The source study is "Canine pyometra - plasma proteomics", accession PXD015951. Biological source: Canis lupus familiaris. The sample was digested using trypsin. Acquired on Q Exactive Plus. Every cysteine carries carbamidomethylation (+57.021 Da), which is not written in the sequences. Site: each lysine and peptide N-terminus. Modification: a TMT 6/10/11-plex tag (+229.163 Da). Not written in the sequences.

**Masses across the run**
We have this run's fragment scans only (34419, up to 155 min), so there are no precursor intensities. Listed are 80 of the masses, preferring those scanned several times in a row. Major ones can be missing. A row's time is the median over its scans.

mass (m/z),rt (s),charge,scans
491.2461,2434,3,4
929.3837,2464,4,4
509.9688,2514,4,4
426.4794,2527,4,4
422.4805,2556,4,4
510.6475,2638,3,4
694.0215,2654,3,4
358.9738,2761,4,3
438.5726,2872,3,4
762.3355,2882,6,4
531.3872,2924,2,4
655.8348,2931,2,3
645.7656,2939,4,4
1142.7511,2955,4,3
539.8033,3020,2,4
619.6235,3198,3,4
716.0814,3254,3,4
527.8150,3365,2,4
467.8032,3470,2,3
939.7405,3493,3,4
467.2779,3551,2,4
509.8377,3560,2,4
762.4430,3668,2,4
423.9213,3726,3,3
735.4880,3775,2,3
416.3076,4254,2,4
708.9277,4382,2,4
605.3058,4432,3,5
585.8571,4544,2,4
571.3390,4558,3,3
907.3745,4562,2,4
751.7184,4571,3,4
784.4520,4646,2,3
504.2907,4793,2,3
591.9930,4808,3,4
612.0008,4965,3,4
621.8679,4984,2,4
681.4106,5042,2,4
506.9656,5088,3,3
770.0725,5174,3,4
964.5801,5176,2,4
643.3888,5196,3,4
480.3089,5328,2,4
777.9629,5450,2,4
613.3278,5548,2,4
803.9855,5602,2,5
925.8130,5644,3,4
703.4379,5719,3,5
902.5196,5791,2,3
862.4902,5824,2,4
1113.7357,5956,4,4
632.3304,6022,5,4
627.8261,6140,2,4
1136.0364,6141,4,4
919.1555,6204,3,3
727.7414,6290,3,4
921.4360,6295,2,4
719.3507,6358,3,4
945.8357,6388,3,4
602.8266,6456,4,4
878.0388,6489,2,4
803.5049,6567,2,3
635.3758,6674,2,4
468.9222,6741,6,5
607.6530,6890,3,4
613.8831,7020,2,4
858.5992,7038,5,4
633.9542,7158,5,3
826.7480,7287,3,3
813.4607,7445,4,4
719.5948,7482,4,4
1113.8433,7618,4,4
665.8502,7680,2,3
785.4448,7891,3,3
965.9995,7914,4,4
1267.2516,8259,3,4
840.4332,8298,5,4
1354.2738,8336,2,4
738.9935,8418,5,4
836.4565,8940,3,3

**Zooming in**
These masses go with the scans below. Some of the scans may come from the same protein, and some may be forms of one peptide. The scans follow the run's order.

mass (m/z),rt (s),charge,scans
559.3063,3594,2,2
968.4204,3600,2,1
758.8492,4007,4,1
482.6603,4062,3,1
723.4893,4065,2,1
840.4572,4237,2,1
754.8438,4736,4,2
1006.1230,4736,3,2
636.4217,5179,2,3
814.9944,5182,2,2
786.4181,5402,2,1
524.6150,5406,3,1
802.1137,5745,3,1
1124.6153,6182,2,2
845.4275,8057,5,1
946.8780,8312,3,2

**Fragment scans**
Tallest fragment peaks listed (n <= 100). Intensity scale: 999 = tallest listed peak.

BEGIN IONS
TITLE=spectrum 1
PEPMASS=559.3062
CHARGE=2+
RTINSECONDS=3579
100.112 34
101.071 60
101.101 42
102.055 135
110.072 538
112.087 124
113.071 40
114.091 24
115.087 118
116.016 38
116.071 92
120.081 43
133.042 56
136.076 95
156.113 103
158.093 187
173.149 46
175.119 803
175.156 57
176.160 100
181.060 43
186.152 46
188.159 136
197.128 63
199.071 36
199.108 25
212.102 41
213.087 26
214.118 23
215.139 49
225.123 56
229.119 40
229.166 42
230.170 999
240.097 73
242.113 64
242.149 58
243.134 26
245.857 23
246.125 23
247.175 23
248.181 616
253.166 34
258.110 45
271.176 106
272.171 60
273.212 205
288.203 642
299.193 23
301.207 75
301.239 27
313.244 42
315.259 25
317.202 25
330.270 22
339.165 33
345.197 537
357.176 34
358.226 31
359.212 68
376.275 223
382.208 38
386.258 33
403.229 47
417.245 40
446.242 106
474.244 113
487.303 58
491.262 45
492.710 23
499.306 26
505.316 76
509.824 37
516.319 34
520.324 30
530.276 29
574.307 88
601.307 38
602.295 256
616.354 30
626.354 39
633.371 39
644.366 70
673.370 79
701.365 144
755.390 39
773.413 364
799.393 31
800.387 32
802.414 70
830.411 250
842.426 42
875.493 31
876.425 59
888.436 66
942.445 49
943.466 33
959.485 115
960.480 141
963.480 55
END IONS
Assignments:
imm. Q 101.071
imm. E 102.055
imm. R-17 112.087
y1-17 158.093
y1 175.119
whole tag 230.170
y2-17 271.176
y2 288.203
a1 317.202
internal EVQ-18 339.165
b1 345.197
internal EVQ 357.176
y3 417.245
a2 446.242
b2 474.244
y5-18 626.354
y5 644.366
a4 673.370
b4 701.365
y6 773.413
a5 802.414
b5 830.411
Match: DEVQELR (30%) / DEQVELR (20%)
These differ by one swap of neighbours.
From: Rho guanine nucleotide exchange factor 7 (ARHGEF7, A0A8C0QH45), if the peptide is right

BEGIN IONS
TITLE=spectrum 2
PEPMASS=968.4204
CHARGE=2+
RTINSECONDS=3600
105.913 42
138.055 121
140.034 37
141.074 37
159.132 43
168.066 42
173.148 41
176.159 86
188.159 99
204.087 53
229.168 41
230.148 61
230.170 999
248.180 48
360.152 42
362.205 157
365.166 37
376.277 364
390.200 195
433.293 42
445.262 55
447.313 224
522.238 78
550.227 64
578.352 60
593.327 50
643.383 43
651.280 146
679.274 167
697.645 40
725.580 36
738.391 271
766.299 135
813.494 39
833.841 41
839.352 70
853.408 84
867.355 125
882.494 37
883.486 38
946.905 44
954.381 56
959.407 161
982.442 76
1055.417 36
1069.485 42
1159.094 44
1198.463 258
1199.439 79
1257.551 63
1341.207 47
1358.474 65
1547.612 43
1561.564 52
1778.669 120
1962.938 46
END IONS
Assignments:
whole tag 230.170
a1 362.205
y1 376.277
b1 390.200
y2 447.313
a2 522.238
b2 550.227
y3 578.352
a3 651.280
b3 679.274
y4 738.391
b4 766.299
a5 839.352
y5 853.408
b5 867.355
b6 954.381
p-18^2 959.407
y6 982.442
y7 1069.485
b8 1198.463
y9 1257.551
b9 1358.474
Match: CCESTSEDCMAK (99%)
From: Vitamin D-binding protein (GC, A0A8P0TJY2)

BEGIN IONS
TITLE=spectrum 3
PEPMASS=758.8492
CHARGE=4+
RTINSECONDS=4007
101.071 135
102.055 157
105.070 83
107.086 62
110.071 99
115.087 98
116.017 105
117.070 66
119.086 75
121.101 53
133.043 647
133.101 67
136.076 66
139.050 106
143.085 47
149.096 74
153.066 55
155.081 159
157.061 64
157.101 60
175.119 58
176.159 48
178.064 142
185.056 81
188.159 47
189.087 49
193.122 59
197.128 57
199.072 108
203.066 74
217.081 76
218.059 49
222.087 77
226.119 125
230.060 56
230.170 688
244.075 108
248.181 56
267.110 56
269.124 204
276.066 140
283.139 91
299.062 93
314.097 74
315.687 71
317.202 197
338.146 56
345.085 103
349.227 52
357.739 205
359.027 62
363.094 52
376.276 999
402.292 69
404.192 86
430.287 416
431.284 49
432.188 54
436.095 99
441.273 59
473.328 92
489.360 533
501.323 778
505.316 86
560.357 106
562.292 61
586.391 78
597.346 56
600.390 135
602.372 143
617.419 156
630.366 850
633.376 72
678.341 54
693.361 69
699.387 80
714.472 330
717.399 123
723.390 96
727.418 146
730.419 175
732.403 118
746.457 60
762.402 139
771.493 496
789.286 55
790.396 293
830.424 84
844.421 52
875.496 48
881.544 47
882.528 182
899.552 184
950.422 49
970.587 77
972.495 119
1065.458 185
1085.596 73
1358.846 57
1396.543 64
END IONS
Assignments:
imm. Q 101.071
imm. E 102.055
imm. C(cam) 133.043
internal GP 155.081
internal DS-18 185.056
internal ST 189.087
internal SE-18 199.072
internal DS 203.066
internal SE 217.081
internal GC 218.059
internal PQ 226.119
whole tag 230.170
internal CD 276.066
internal QGP 283.139
b1 317.202
internal CDS-18 345.085
y4-17^2 349.227
y4^2 357.739
internal CDS 363.094
y1 376.276
a2 402.292
b2 430.287
internal CCD 436.095
a3 473.328
y2 489.360
b3 501.323
y3-17 600.390
a4 602.372
y3 617.419
b4 630.366
y4 714.472
a5 762.402
y5 771.493
b5 790.396
y6-17 882.528
y6 899.552
b6 950.422
y7 970.587
b7 1065.458
Match: SLAECCDSEDSTGCM(ox)NAQGPQLK (90%)
From: Vitamin D-binding protein (GC, A0A8P0TJY2)

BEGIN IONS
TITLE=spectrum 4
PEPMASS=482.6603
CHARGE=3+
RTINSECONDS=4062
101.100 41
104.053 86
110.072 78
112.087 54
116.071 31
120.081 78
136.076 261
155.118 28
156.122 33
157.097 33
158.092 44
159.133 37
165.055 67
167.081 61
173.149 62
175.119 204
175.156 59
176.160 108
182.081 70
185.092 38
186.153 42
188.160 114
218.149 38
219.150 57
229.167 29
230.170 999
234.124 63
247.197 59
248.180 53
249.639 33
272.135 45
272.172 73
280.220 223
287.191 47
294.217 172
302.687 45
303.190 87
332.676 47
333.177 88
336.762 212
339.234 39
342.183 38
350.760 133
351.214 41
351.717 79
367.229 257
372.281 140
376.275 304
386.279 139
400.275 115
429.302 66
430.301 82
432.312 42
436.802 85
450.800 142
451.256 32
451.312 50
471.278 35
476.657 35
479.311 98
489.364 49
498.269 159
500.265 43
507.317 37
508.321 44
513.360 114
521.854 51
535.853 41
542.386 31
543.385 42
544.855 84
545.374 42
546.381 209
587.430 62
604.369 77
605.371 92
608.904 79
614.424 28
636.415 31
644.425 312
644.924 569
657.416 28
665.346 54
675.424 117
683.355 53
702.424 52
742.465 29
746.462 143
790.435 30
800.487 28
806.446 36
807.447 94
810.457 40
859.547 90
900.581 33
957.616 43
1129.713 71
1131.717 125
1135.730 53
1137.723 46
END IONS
Assignments:
whole tag 230.170
b1^2 294.217
b2^2 350.760
y1 376.275
b3^2 386.279
b4^2 450.800
p-18^3 476.657
b5^2 479.311
y2 489.364
b6^2 535.853
y3 546.381
b1 587.430
y4-18 657.416
y4 675.424
y5 746.462
y6 859.547
b5 957.616
Match: KLAEGLK (99%)
From: Vitamin D-binding protein (GC, A0A8P0TJY2)

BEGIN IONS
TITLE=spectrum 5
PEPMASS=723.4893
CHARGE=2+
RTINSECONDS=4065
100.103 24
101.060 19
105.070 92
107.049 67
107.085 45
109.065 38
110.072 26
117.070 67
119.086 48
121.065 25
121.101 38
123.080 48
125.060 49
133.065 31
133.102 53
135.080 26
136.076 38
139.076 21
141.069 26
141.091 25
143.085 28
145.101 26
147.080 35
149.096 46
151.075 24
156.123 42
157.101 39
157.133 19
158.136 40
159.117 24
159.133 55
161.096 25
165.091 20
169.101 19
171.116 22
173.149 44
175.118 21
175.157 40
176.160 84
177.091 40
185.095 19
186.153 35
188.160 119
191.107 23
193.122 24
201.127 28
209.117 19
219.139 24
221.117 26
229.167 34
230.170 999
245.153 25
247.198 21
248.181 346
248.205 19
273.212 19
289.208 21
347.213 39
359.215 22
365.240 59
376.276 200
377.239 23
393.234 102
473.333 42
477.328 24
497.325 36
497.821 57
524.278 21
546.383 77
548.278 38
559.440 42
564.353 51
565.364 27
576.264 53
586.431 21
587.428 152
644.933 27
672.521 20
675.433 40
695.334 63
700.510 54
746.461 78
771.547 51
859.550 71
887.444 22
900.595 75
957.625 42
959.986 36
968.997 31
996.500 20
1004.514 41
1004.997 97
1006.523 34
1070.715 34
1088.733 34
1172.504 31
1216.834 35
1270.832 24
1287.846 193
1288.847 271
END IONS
The same neutral mass as scan 4, at another charge and at about the same time. The peaks in common include scan 4's b1, b5, y1, y3, y4, y5 and y6.
Assignments:
whole tag 230.170
y1 376.276
y3 546.383
a1 559.440
b1 587.428
a2 672.521
y4 675.433
b2 700.510
y5 746.461
b3 771.547
y6 859.550
b4 900.595
b5 957.625
b6 1070.715
Match: KLAEGLK (95%)
From: Vitamin D-binding protein (GC, A0A8P0TJY2)

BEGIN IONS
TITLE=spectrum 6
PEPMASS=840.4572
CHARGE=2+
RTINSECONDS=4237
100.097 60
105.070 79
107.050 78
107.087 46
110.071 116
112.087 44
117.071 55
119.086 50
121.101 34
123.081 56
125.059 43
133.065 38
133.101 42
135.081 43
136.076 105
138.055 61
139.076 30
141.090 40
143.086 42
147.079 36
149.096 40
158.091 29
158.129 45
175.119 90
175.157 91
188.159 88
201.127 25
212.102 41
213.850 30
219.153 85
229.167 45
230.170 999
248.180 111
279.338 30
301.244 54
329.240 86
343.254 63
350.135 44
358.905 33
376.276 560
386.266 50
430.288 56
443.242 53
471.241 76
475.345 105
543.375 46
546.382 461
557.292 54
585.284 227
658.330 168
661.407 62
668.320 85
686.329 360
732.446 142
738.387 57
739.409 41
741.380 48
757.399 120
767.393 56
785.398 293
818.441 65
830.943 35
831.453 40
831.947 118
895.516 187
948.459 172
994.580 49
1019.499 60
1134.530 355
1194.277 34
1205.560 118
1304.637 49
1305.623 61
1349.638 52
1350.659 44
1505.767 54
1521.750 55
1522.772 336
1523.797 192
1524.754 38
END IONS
Assignments: no assignments
Match: unassigned

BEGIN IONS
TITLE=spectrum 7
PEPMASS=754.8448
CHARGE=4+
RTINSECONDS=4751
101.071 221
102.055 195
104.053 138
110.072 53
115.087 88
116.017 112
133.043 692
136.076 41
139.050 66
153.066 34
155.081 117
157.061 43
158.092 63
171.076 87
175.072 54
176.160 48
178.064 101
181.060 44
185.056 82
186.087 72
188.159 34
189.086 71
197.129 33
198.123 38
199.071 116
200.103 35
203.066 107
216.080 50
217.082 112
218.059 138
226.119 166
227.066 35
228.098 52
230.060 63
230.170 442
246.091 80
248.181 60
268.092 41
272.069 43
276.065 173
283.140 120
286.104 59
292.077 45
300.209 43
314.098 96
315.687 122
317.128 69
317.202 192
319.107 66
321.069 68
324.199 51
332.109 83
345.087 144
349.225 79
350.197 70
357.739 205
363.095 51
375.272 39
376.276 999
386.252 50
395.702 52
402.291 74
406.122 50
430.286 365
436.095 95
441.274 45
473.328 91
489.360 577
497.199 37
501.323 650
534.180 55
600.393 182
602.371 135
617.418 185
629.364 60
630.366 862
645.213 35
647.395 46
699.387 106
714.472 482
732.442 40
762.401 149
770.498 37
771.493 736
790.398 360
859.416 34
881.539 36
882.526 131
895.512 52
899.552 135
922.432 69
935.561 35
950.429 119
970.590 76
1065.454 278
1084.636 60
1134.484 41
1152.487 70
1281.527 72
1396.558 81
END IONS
Compared with scan 3, this peptide measures about 16.02 Da lighter. Recurring here: scan 3's y1, y2, y3, y4, y4^2, y5, y6 and y7.
Assignments:
imm. Q 101.071
imm. E 102.055
imm. M 104.053
imm. C(cam) 133.043
internal GP 155.081
internal NA-28 158.092
internal ST-18 171.076
internal DS-28 175.072
internal DS-18 185.056
internal NA 186.087
internal ST 189.086
internal PQ-28 198.123
internal SE-18 199.071
internal AQ 200.103
internal DS 203.066
internal SE 217.082
internal GC 218.059
internal PQ 226.119
whole tag 230.170
internal MN 246.091
internal CD 276.065
internal QGP 283.140
internal CM 292.077
internal DSE-18 314.098
internal MNA 317.128
b1 317.202
internal TGC 319.107
internal CC 321.069
internal DSE 332.109
internal CDS-18 345.087
y4-17^2 349.225
y4^2 357.739
internal CDS 363.095
y1 376.276
y5^2 386.252
a2 402.291
internal CMN 406.122
b2 430.286
internal CCD 436.095
a3 473.328
y2 489.360
b3 501.323
y3-17 600.393
a4 602.371
y3 617.418
b4 630.366
y4 714.472
a5 762.401
y5 771.493
b5 790.398
y14-18^2 859.416
y6-17 882.526
y6 899.552
a6 922.432
b6 950.429
y7 970.590
b7 1065.454
y8 1084.636
b8-18 1134.484
b8 1152.487
b9 1281.527
b10 1396.558
Match: SLAECCDSEDSTGCMNAQGPQLK (99%)
From: Vitamin D-binding protein (GC, A0A8P0TJY2)

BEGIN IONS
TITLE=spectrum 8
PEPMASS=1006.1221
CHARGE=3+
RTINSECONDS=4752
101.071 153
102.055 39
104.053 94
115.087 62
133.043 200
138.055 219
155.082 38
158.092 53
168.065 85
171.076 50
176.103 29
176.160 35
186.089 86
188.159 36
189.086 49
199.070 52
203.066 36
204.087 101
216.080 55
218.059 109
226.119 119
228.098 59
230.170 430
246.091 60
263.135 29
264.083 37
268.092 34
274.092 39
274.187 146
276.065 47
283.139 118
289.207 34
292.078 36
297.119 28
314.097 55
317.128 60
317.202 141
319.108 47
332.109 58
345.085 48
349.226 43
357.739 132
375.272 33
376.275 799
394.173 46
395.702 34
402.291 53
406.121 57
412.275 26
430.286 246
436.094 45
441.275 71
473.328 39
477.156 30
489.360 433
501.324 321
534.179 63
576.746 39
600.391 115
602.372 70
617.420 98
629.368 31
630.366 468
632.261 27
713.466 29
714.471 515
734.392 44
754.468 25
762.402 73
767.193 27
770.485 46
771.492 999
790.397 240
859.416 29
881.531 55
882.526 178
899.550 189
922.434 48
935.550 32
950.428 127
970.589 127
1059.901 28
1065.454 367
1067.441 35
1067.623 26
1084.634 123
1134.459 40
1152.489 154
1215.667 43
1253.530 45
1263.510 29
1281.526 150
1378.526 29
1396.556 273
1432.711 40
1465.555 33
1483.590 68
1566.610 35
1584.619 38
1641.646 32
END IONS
The same neutral mass as scan 7, at another charge and at about the same time. Recurring here: scan 7's y2, y3, y4, y4^2, y5, y6, y7 and y8.
Assignments:
imm. Q 101.071
imm. E 102.055
imm. M 104.053
imm. C(cam) 133.043
internal GP 155.082
internal NA-28 158.092
internal ST-18 171.076
internal NA 186.089
internal ST 189.086
internal DS 203.066
internal GC 218.059
internal PQ 226.119
whole tag 230.170
internal MN 246.091
internal CM-28 264.083
internal CD 276.065
internal QGP 283.139
a1 289.207
internal CM 292.078
internal DSE-18 314.097
internal MNA 317.128
b1 317.202
internal TGC 319.108
internal DSE 332.109
y4-17^2 349.226
y4^2 357.739
y1 376.275
a2 402.291
internal CMN 406.121
b2-18 412.275
b2 430.286
internal CCD 436.094
a3 473.328
internal CMNA 477.156
y2 489.360
b3 501.324
y3-17 600.391
a4 602.372
y3 617.420
b4 630.366
y4 714.471
y5-17 754.468
a5 762.402
y5 771.492
b5 790.397
y14-18^2 859.416
y6-17 882.526
y6 899.550
a6 922.434
b6 950.428
y7 970.589
b7 1065.454
y8 1084.634
b8 1152.489
y9 1215.667
a9 1253.530
b9-18 1263.510
b9 1281.526
b10 1396.556
y11 1432.711
b11 1483.590
b13 1641.646
Match: SLAECCDSEDSTGCMNAQGPQLK (99%)
From: Vitamin D-binding protein (GC, A0A8P0TJY2)

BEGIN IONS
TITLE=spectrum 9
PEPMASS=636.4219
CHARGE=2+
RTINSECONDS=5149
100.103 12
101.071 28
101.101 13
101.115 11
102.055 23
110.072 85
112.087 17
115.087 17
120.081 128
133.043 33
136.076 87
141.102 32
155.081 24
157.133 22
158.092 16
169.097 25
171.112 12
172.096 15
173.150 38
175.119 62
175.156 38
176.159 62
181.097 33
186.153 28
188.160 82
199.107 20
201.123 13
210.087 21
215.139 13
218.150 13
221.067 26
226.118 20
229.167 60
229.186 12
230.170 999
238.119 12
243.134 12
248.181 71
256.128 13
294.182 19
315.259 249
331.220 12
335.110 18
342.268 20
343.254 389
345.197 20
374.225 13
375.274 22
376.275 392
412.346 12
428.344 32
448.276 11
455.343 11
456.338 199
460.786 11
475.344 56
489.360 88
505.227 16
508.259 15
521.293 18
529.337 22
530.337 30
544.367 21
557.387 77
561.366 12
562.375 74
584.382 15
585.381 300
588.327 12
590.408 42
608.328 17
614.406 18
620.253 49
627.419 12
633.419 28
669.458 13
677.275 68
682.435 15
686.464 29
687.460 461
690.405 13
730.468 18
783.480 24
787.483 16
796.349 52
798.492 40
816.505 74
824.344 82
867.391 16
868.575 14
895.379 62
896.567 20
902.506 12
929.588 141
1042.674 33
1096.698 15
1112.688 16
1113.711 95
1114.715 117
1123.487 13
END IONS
Assignments:
imm. E 102.055
internal PT-28 171.112
internal PT-18 181.097
internal PT 199.107
internal TL 215.139
whole tag 230.170
internal LE 243.134
a1 315.259
b1 343.254
y1 376.275
a2 428.344
b2 456.338
y2 489.360
a3 557.387
b3 585.381
y3 590.408
p-18^2 627.419
b4 682.435
y4 687.460
b5 783.480
y5-18 798.492
y5 816.505
a6 868.575
b6 896.567
y6 929.588
Match: ILEPTLK (98%)
From: Vitamin D-binding protein (GC, A0A8P0TJY2)
Probable co-eluting peptide: CDDGFAIDGPASVK (3+), giving y2 475.344, b2 505.227, y3 562.375, b3 620.253, b4 677.275, y5 730.468, y6 787.483, b5 824.344, b6 895.379, b8 1123.487

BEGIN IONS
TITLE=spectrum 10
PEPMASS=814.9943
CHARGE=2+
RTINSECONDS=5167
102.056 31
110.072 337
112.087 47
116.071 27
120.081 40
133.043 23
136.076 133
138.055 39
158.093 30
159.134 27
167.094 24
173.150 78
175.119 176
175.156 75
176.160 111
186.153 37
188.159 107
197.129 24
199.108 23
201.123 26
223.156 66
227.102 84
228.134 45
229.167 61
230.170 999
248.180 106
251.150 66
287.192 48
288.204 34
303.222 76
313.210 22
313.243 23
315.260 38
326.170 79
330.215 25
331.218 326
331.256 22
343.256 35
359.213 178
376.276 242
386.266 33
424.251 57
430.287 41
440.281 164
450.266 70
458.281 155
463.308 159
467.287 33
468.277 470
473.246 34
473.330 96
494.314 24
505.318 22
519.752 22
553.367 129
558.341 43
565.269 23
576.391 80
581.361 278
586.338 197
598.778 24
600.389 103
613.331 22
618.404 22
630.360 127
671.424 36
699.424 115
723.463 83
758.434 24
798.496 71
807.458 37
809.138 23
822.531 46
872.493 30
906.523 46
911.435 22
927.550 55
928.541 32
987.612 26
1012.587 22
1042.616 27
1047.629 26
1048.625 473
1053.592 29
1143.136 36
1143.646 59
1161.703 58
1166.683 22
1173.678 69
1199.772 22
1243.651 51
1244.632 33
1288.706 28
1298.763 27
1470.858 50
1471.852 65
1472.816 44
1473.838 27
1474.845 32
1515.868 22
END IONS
Assignments:
imm. E 102.056
imm. H 110.072
imm. F 120.081
whole tag 230.170
a1 303.222
internal PEV 326.170
b1 331.218
y1 376.276
a2 440.281
b2-18 450.266
y2 463.308
y6-18^2 467.287
b2 468.277
a3 553.367
y3 576.391
b3 581.361
y4 723.463
b5 807.458
y5 822.531
b6 906.523
y7 1048.625
b7 1053.592
y8 1161.703
b8 1166.683
y9 1298.763
Match: THLPEVFLSK (99%)
From: Vitamin D-binding protein (GC, A0A8P0TJY2)

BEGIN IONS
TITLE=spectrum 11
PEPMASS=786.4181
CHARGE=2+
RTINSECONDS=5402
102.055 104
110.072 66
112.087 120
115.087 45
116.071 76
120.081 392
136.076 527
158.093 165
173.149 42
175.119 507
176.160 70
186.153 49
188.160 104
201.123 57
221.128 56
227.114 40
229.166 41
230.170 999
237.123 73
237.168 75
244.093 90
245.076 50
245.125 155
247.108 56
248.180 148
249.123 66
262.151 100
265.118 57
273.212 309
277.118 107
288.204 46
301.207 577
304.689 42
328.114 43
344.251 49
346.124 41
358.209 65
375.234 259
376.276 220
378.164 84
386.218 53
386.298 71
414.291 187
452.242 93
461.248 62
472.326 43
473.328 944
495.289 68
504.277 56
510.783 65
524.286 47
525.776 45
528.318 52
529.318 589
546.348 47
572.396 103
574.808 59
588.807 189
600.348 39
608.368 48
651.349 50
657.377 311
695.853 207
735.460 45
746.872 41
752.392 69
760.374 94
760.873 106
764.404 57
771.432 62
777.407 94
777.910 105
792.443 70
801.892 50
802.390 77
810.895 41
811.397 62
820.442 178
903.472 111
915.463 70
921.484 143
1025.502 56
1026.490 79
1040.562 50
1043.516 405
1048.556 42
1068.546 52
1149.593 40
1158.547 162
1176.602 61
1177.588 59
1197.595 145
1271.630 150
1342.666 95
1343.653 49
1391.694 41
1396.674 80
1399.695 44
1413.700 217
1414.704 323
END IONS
Assignments:
imm. E 102.055
imm. R-17 112.087
imm. F 120.081
imm. Y 136.076
y1-17 158.093
y1 175.119
internal LS 201.123
internal TF-28 221.128
whole tag 230.170
internal YT-28 237.123
internal DQ 244.093
y2-17 245.125
internal YT-18 247.108
internal TF 249.123
y2 262.151
internal YT 265.118
a1 273.212
internal FE 277.118
b1 301.207
y3-17 358.209
y3 375.234
internal TFE 378.164
a2 386.298
b2 414.291
y4 504.277
b3 529.318
y5 651.349
b4 657.377
y6 752.392
p-18^2 777.407
p-17^2 777.910
a5 792.443
b5 820.442
b6-18 903.472
y7 915.463
b6 921.484
y8-18 1025.502
y8-17 1026.490
a7 1040.562
y8 1043.516
b7 1068.546
y9 1158.547
b8 1197.595
y10 1271.630
Match: AIDQYTFELSR (99%)
From: Vitamin D-binding protein (GC, A0A8P0TJY2)

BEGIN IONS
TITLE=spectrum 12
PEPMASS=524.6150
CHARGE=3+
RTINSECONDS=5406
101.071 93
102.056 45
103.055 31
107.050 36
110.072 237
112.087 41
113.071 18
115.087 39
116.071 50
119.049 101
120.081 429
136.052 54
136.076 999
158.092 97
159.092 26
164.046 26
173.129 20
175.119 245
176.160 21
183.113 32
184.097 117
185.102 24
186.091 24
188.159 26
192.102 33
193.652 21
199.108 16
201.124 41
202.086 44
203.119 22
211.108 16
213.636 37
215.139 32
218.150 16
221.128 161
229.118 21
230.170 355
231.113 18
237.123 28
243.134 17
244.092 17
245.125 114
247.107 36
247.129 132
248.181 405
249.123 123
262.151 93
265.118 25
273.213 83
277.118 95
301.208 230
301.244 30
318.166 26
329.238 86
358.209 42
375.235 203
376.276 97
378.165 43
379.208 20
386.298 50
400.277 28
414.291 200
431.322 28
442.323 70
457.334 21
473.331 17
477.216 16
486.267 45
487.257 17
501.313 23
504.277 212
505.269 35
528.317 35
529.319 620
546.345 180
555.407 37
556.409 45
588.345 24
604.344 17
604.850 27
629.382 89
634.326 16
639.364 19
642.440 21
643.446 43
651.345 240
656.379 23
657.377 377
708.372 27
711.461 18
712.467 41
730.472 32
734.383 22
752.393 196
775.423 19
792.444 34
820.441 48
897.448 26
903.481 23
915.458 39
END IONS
The same neutral mass as scan 11, at another charge and at about the same time. Shared peaks include scan 11's b5, y1, y2, y3, y4, y5, y6 and y7.
Assignments:
imm. Q 101.071
imm. E 102.056
imm. R-17 112.087
imm. F 120.081
imm. Y 136.076
y1-17 158.092
internal LS-28 173.129
y1 175.119
internal LS-18 183.113
internal LS 201.124
internal EL-28 215.139
internal TF-28 221.128
internal ID 229.118
whole tag 230.170
internal TF-18 231.113
internal YT-28 237.123
internal EL 243.134
internal DQ 244.092
y2-17 245.125
internal YT-18 247.107
internal TF 249.123
y2 262.151
internal YT 265.118
a1 273.213
internal FE 277.118
b1 301.208
y3-17 358.209
y3 375.235
internal TFE 378.165
a2 386.298
b2 414.291
y4-18 486.267
y4 504.277
b3 529.319
a4 629.382
y5-17 634.326
b4-18 639.364
y5 651.345
b4 657.377
y6-18 734.383
y6 752.393
a5 792.444
b5 820.441
y7-18 897.448
b6-18 903.481
y7 915.458
Match: AIDQYTFELSR (99%)
From: Vitamin D-binding protein (GC, A0A8P0TJY2)

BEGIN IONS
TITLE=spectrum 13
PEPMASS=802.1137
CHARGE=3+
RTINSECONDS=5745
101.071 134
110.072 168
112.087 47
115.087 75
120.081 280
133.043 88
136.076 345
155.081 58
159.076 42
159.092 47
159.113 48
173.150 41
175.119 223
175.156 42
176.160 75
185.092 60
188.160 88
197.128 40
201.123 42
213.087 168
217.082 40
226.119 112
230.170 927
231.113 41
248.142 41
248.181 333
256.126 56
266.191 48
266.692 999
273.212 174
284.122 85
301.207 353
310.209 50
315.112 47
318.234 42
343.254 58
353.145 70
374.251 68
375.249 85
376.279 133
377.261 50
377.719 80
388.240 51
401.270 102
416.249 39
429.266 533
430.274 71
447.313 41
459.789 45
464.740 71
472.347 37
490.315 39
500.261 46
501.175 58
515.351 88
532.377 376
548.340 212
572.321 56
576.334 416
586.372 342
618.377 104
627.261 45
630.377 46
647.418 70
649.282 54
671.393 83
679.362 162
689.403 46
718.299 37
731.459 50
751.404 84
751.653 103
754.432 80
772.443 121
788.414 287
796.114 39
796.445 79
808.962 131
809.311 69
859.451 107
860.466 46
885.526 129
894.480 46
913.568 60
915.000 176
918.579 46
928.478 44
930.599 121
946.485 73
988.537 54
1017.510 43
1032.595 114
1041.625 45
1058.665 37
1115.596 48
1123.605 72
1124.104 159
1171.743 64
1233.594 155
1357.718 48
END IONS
Assignments:
imm. Q 101.071
imm. R-17 112.087
imm. F 120.081
internal AS 159.076
y1 175.119
internal PD-28 185.092
internal PD 213.087
internal TD 217.082
whole tag 230.170
y2^2 266.692
a1 273.212
internal PDA 284.122
b1 301.207
a2 401.270
b2 429.266
y2-17 515.351
y2 532.377
a3 548.340
b3 576.334
y8^2 586.372
y3-17 630.377
b5 788.414
p-18^3 796.114
p-17^3 796.445
y13^2 808.962
b6 859.451
y6-17 913.568
y15^2 915.000
b7-18 928.478
y6 930.599
b7 946.485
y16^2 988.537
y7-17 1041.625
y8 1171.743
b10 1233.594
Match: AQFPDASATDLQGLIDKR (99%)
From: Vitamin D-binding protein (GC, A0A8P0TJY2)

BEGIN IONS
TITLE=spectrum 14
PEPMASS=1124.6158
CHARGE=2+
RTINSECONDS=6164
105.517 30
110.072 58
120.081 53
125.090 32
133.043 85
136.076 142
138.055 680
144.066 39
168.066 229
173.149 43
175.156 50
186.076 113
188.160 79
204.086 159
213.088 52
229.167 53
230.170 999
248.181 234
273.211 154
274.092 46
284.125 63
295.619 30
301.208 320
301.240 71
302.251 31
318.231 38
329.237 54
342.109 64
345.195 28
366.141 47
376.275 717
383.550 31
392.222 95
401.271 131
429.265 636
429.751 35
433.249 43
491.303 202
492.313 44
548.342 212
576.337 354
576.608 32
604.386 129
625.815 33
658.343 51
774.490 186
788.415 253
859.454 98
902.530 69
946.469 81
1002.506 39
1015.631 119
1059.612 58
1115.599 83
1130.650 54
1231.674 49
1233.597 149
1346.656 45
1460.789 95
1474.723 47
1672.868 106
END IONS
Against scan 13, this peptide measures about 156.10 Da lighter. The peaks in common include scan 13's b1, b2, b3, b5, b6, b7 and b10. Moved by the same mass: scan 13's y2 to 376.275 (y1 here), y6 to 774.490 (y5 here), y8 to 1015.631 (y7 here).
Assignments:
imm. F 120.081
internal PD 213.088
whole tag 230.170
a1 273.211
internal PDA 284.125
b1 301.208
y1 376.275
a2 401.271
b2 429.265
y2 491.303
a3 548.342
b3 576.337
y3 604.386
y5 774.490
b5 788.415
b6 859.454
b7 946.469
y7 1015.631
p-18^2 1115.599
y8 1130.650
b10 1233.597
b11 1346.656
y12 1460.789
b12 1474.723
y14 1672.868
Match: AQFPDASATDLQGLIDK (99%)
From: Vitamin D-binding protein (GC, A0A8P0TJY2)

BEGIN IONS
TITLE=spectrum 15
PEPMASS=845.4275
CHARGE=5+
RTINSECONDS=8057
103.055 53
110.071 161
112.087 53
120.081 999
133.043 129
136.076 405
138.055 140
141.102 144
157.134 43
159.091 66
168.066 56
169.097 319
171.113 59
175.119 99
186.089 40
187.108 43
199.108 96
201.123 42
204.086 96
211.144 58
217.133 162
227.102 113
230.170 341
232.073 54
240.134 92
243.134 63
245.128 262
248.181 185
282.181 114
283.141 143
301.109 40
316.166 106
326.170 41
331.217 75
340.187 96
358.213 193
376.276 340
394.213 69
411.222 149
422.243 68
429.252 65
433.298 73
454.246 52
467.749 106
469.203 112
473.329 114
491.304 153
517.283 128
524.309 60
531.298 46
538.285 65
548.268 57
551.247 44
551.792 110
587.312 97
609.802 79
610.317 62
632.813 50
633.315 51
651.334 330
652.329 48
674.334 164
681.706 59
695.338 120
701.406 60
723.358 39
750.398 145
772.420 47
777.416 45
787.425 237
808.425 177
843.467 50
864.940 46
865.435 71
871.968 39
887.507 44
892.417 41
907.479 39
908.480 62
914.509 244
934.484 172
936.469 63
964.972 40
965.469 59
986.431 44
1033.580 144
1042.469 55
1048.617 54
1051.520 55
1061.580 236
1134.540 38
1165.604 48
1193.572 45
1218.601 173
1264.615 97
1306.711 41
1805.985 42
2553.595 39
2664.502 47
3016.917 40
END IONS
Assignments:
imm. F 120.081
imm. C(cam) 133.043
imm. Y 136.076
whole tag 230.170
internal PAA 240.134
internal LPA 282.181
internal PAN 283.141
y3^2 326.170
b1 331.217
internal PEL 340.187
y1 376.276
internal ELPA 411.222
internal PANAD 469.203
y2 491.304
internal PAIEL 524.309
internal PTPEL 538.285
y9^2 609.802
y3-18 633.315
y3 651.334
b4 674.334
y4 750.398
b5 787.425
y5 865.435
b6 934.484
y6 936.469
b8 1193.572
y9 1218.601
b9 1264.615
Match: TPMDIFVCAYFMPAAPTPELPAIELPANADVCDK (90%)
From: Vitamin D-binding protein (GC, A0A8P0TJY2)

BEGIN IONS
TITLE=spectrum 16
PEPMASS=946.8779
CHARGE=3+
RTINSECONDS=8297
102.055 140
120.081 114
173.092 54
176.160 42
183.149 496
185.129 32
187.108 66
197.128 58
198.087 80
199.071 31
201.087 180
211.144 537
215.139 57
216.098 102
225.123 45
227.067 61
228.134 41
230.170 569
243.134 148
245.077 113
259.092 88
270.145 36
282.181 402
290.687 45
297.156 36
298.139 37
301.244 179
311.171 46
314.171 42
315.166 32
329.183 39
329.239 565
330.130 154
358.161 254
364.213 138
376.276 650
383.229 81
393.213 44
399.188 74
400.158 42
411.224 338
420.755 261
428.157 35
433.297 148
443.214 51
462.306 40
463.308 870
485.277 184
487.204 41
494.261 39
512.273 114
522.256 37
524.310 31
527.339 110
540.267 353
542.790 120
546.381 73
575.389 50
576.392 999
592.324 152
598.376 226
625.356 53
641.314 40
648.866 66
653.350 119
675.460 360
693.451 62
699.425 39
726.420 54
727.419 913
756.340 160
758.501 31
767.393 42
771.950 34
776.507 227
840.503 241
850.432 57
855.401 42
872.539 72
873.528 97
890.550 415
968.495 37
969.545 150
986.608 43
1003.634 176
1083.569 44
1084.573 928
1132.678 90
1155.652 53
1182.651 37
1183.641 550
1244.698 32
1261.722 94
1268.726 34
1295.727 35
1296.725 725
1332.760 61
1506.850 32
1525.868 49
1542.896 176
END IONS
Assignments:
imm. E 102.055
internal TA 173.092
internal LP-28 183.149
internal LA 185.129
internal NT-18 198.087
internal AE 201.087
internal LP 211.144
internal EL-28 215.139
internal NT 216.098
internal EL-18 225.123
internal ED-18 227.067
internal IN 228.134
whole tag 230.170
internal EL 243.134
internal ED 245.077
internal EE 259.092
internal PTA 270.145
internal PLA 282.181
internal NTV-18 297.156
a1 301.244
internal INT-18 311.171
internal AEL 314.171
internal NTV 315.166
internal INT 329.183
b1 329.239
internal AEE 330.130
internal LED 358.161
y1 376.276
internal PTAE 399.188
internal PLAE 411.224
internal AELE 443.214
y2 463.308
internal ELED 487.204
internal PTAEL 512.273
b3 527.339
internal PLAEE 540.267
y3 576.392
b4 598.376
internal PTAELE 641.314
internal PLAEEI 653.350
y4 675.460
a5 699.425
b5 727.419
y5-18 758.501
y12^2 771.950
y5 776.507
b6 840.503
y6-18 872.539
y6-17 873.528
y6 890.550
b7 969.545
y7-17 986.608
y7 1003.634
b8 1084.573
y8 1132.678
a9 1155.652
b9 1183.641
y9-17 1244.698
y9 1261.722
a10 1268.726
b10 1296.725
y10 1332.760
b12 1506.850
y12-17 1525.868
y12 1542.896
Match: VPTAELEDVLPLAEEINTVLSK (99%)
From: Vitamin D-binding protein (GC, A0A8P0TJY2)

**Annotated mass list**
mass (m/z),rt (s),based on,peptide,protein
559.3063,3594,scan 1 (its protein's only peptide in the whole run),DEVQELR (only a guess),"ARHGEF7, if the peptide is right (rests on one peptide)"
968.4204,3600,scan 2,CCESTSEDCMAK,Vitamin D-binding protein (A0A8P0TJY2)
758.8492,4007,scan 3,SLAECCDSEDSTGCM(ox)NAQGPQLK,Vitamin D-binding protein (A0A8P0TJY2)
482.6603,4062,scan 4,KLAEGLK,Vitamin D-binding protein (A0A8P0TJY2)
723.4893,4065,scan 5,KLAEGLK,Vitamin D-binding protein (A0A8P0TJY2)
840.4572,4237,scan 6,unlabelled,-
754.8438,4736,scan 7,SLAECCDSEDSTGCMNAQGPQLK,Vitamin D-binding protein (A0A8P0TJY2)
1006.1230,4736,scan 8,SLAECCDSEDSTGCMNAQGPQLK,Vitamin D-binding protein (A0A8P0TJY2)
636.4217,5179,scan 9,ILEPTLK,Vitamin D-binding protein (A0A8P0TJY2)
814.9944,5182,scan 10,THLPEVFLSK,Vitamin D-binding protein (A0A8P0TJY2)
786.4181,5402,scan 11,AIDQYTFELSR,Vitamin D-binding protein (A0A8P0TJY2)
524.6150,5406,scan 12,AIDQYTFELSR,Vitamin D-binding protein (A0A8P0TJY2)
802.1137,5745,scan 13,AQFPDASATDLQGLIDKR,Vitamin D-binding protein (A0A8P0TJY2)
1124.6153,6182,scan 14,AQFPDASATDLQGLIDK,Vitamin D-binding protein (A0A8P0TJY2)
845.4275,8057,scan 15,TPMDIFVCAYFMPAAPTPELPAIELPANADVCDK,Vitamin D-binding protein (A0A8P0TJY2)
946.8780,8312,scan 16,VPTAELEDVLPLAEEINTVLSK,Vitamin D-binding protein (A0A8P0TJY2)

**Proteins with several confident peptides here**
- Scans 2, 3, 4, 5, 7, 8, 9, 10, 11, 12, 13, 14, 15 and 16: 10 peptides of Vitamin D-binding protein (GC, A0A8P0TJY2). These scans cover residues 260-293, 321-354, 359-369, 371-410 and 438-462 of its 491 residues.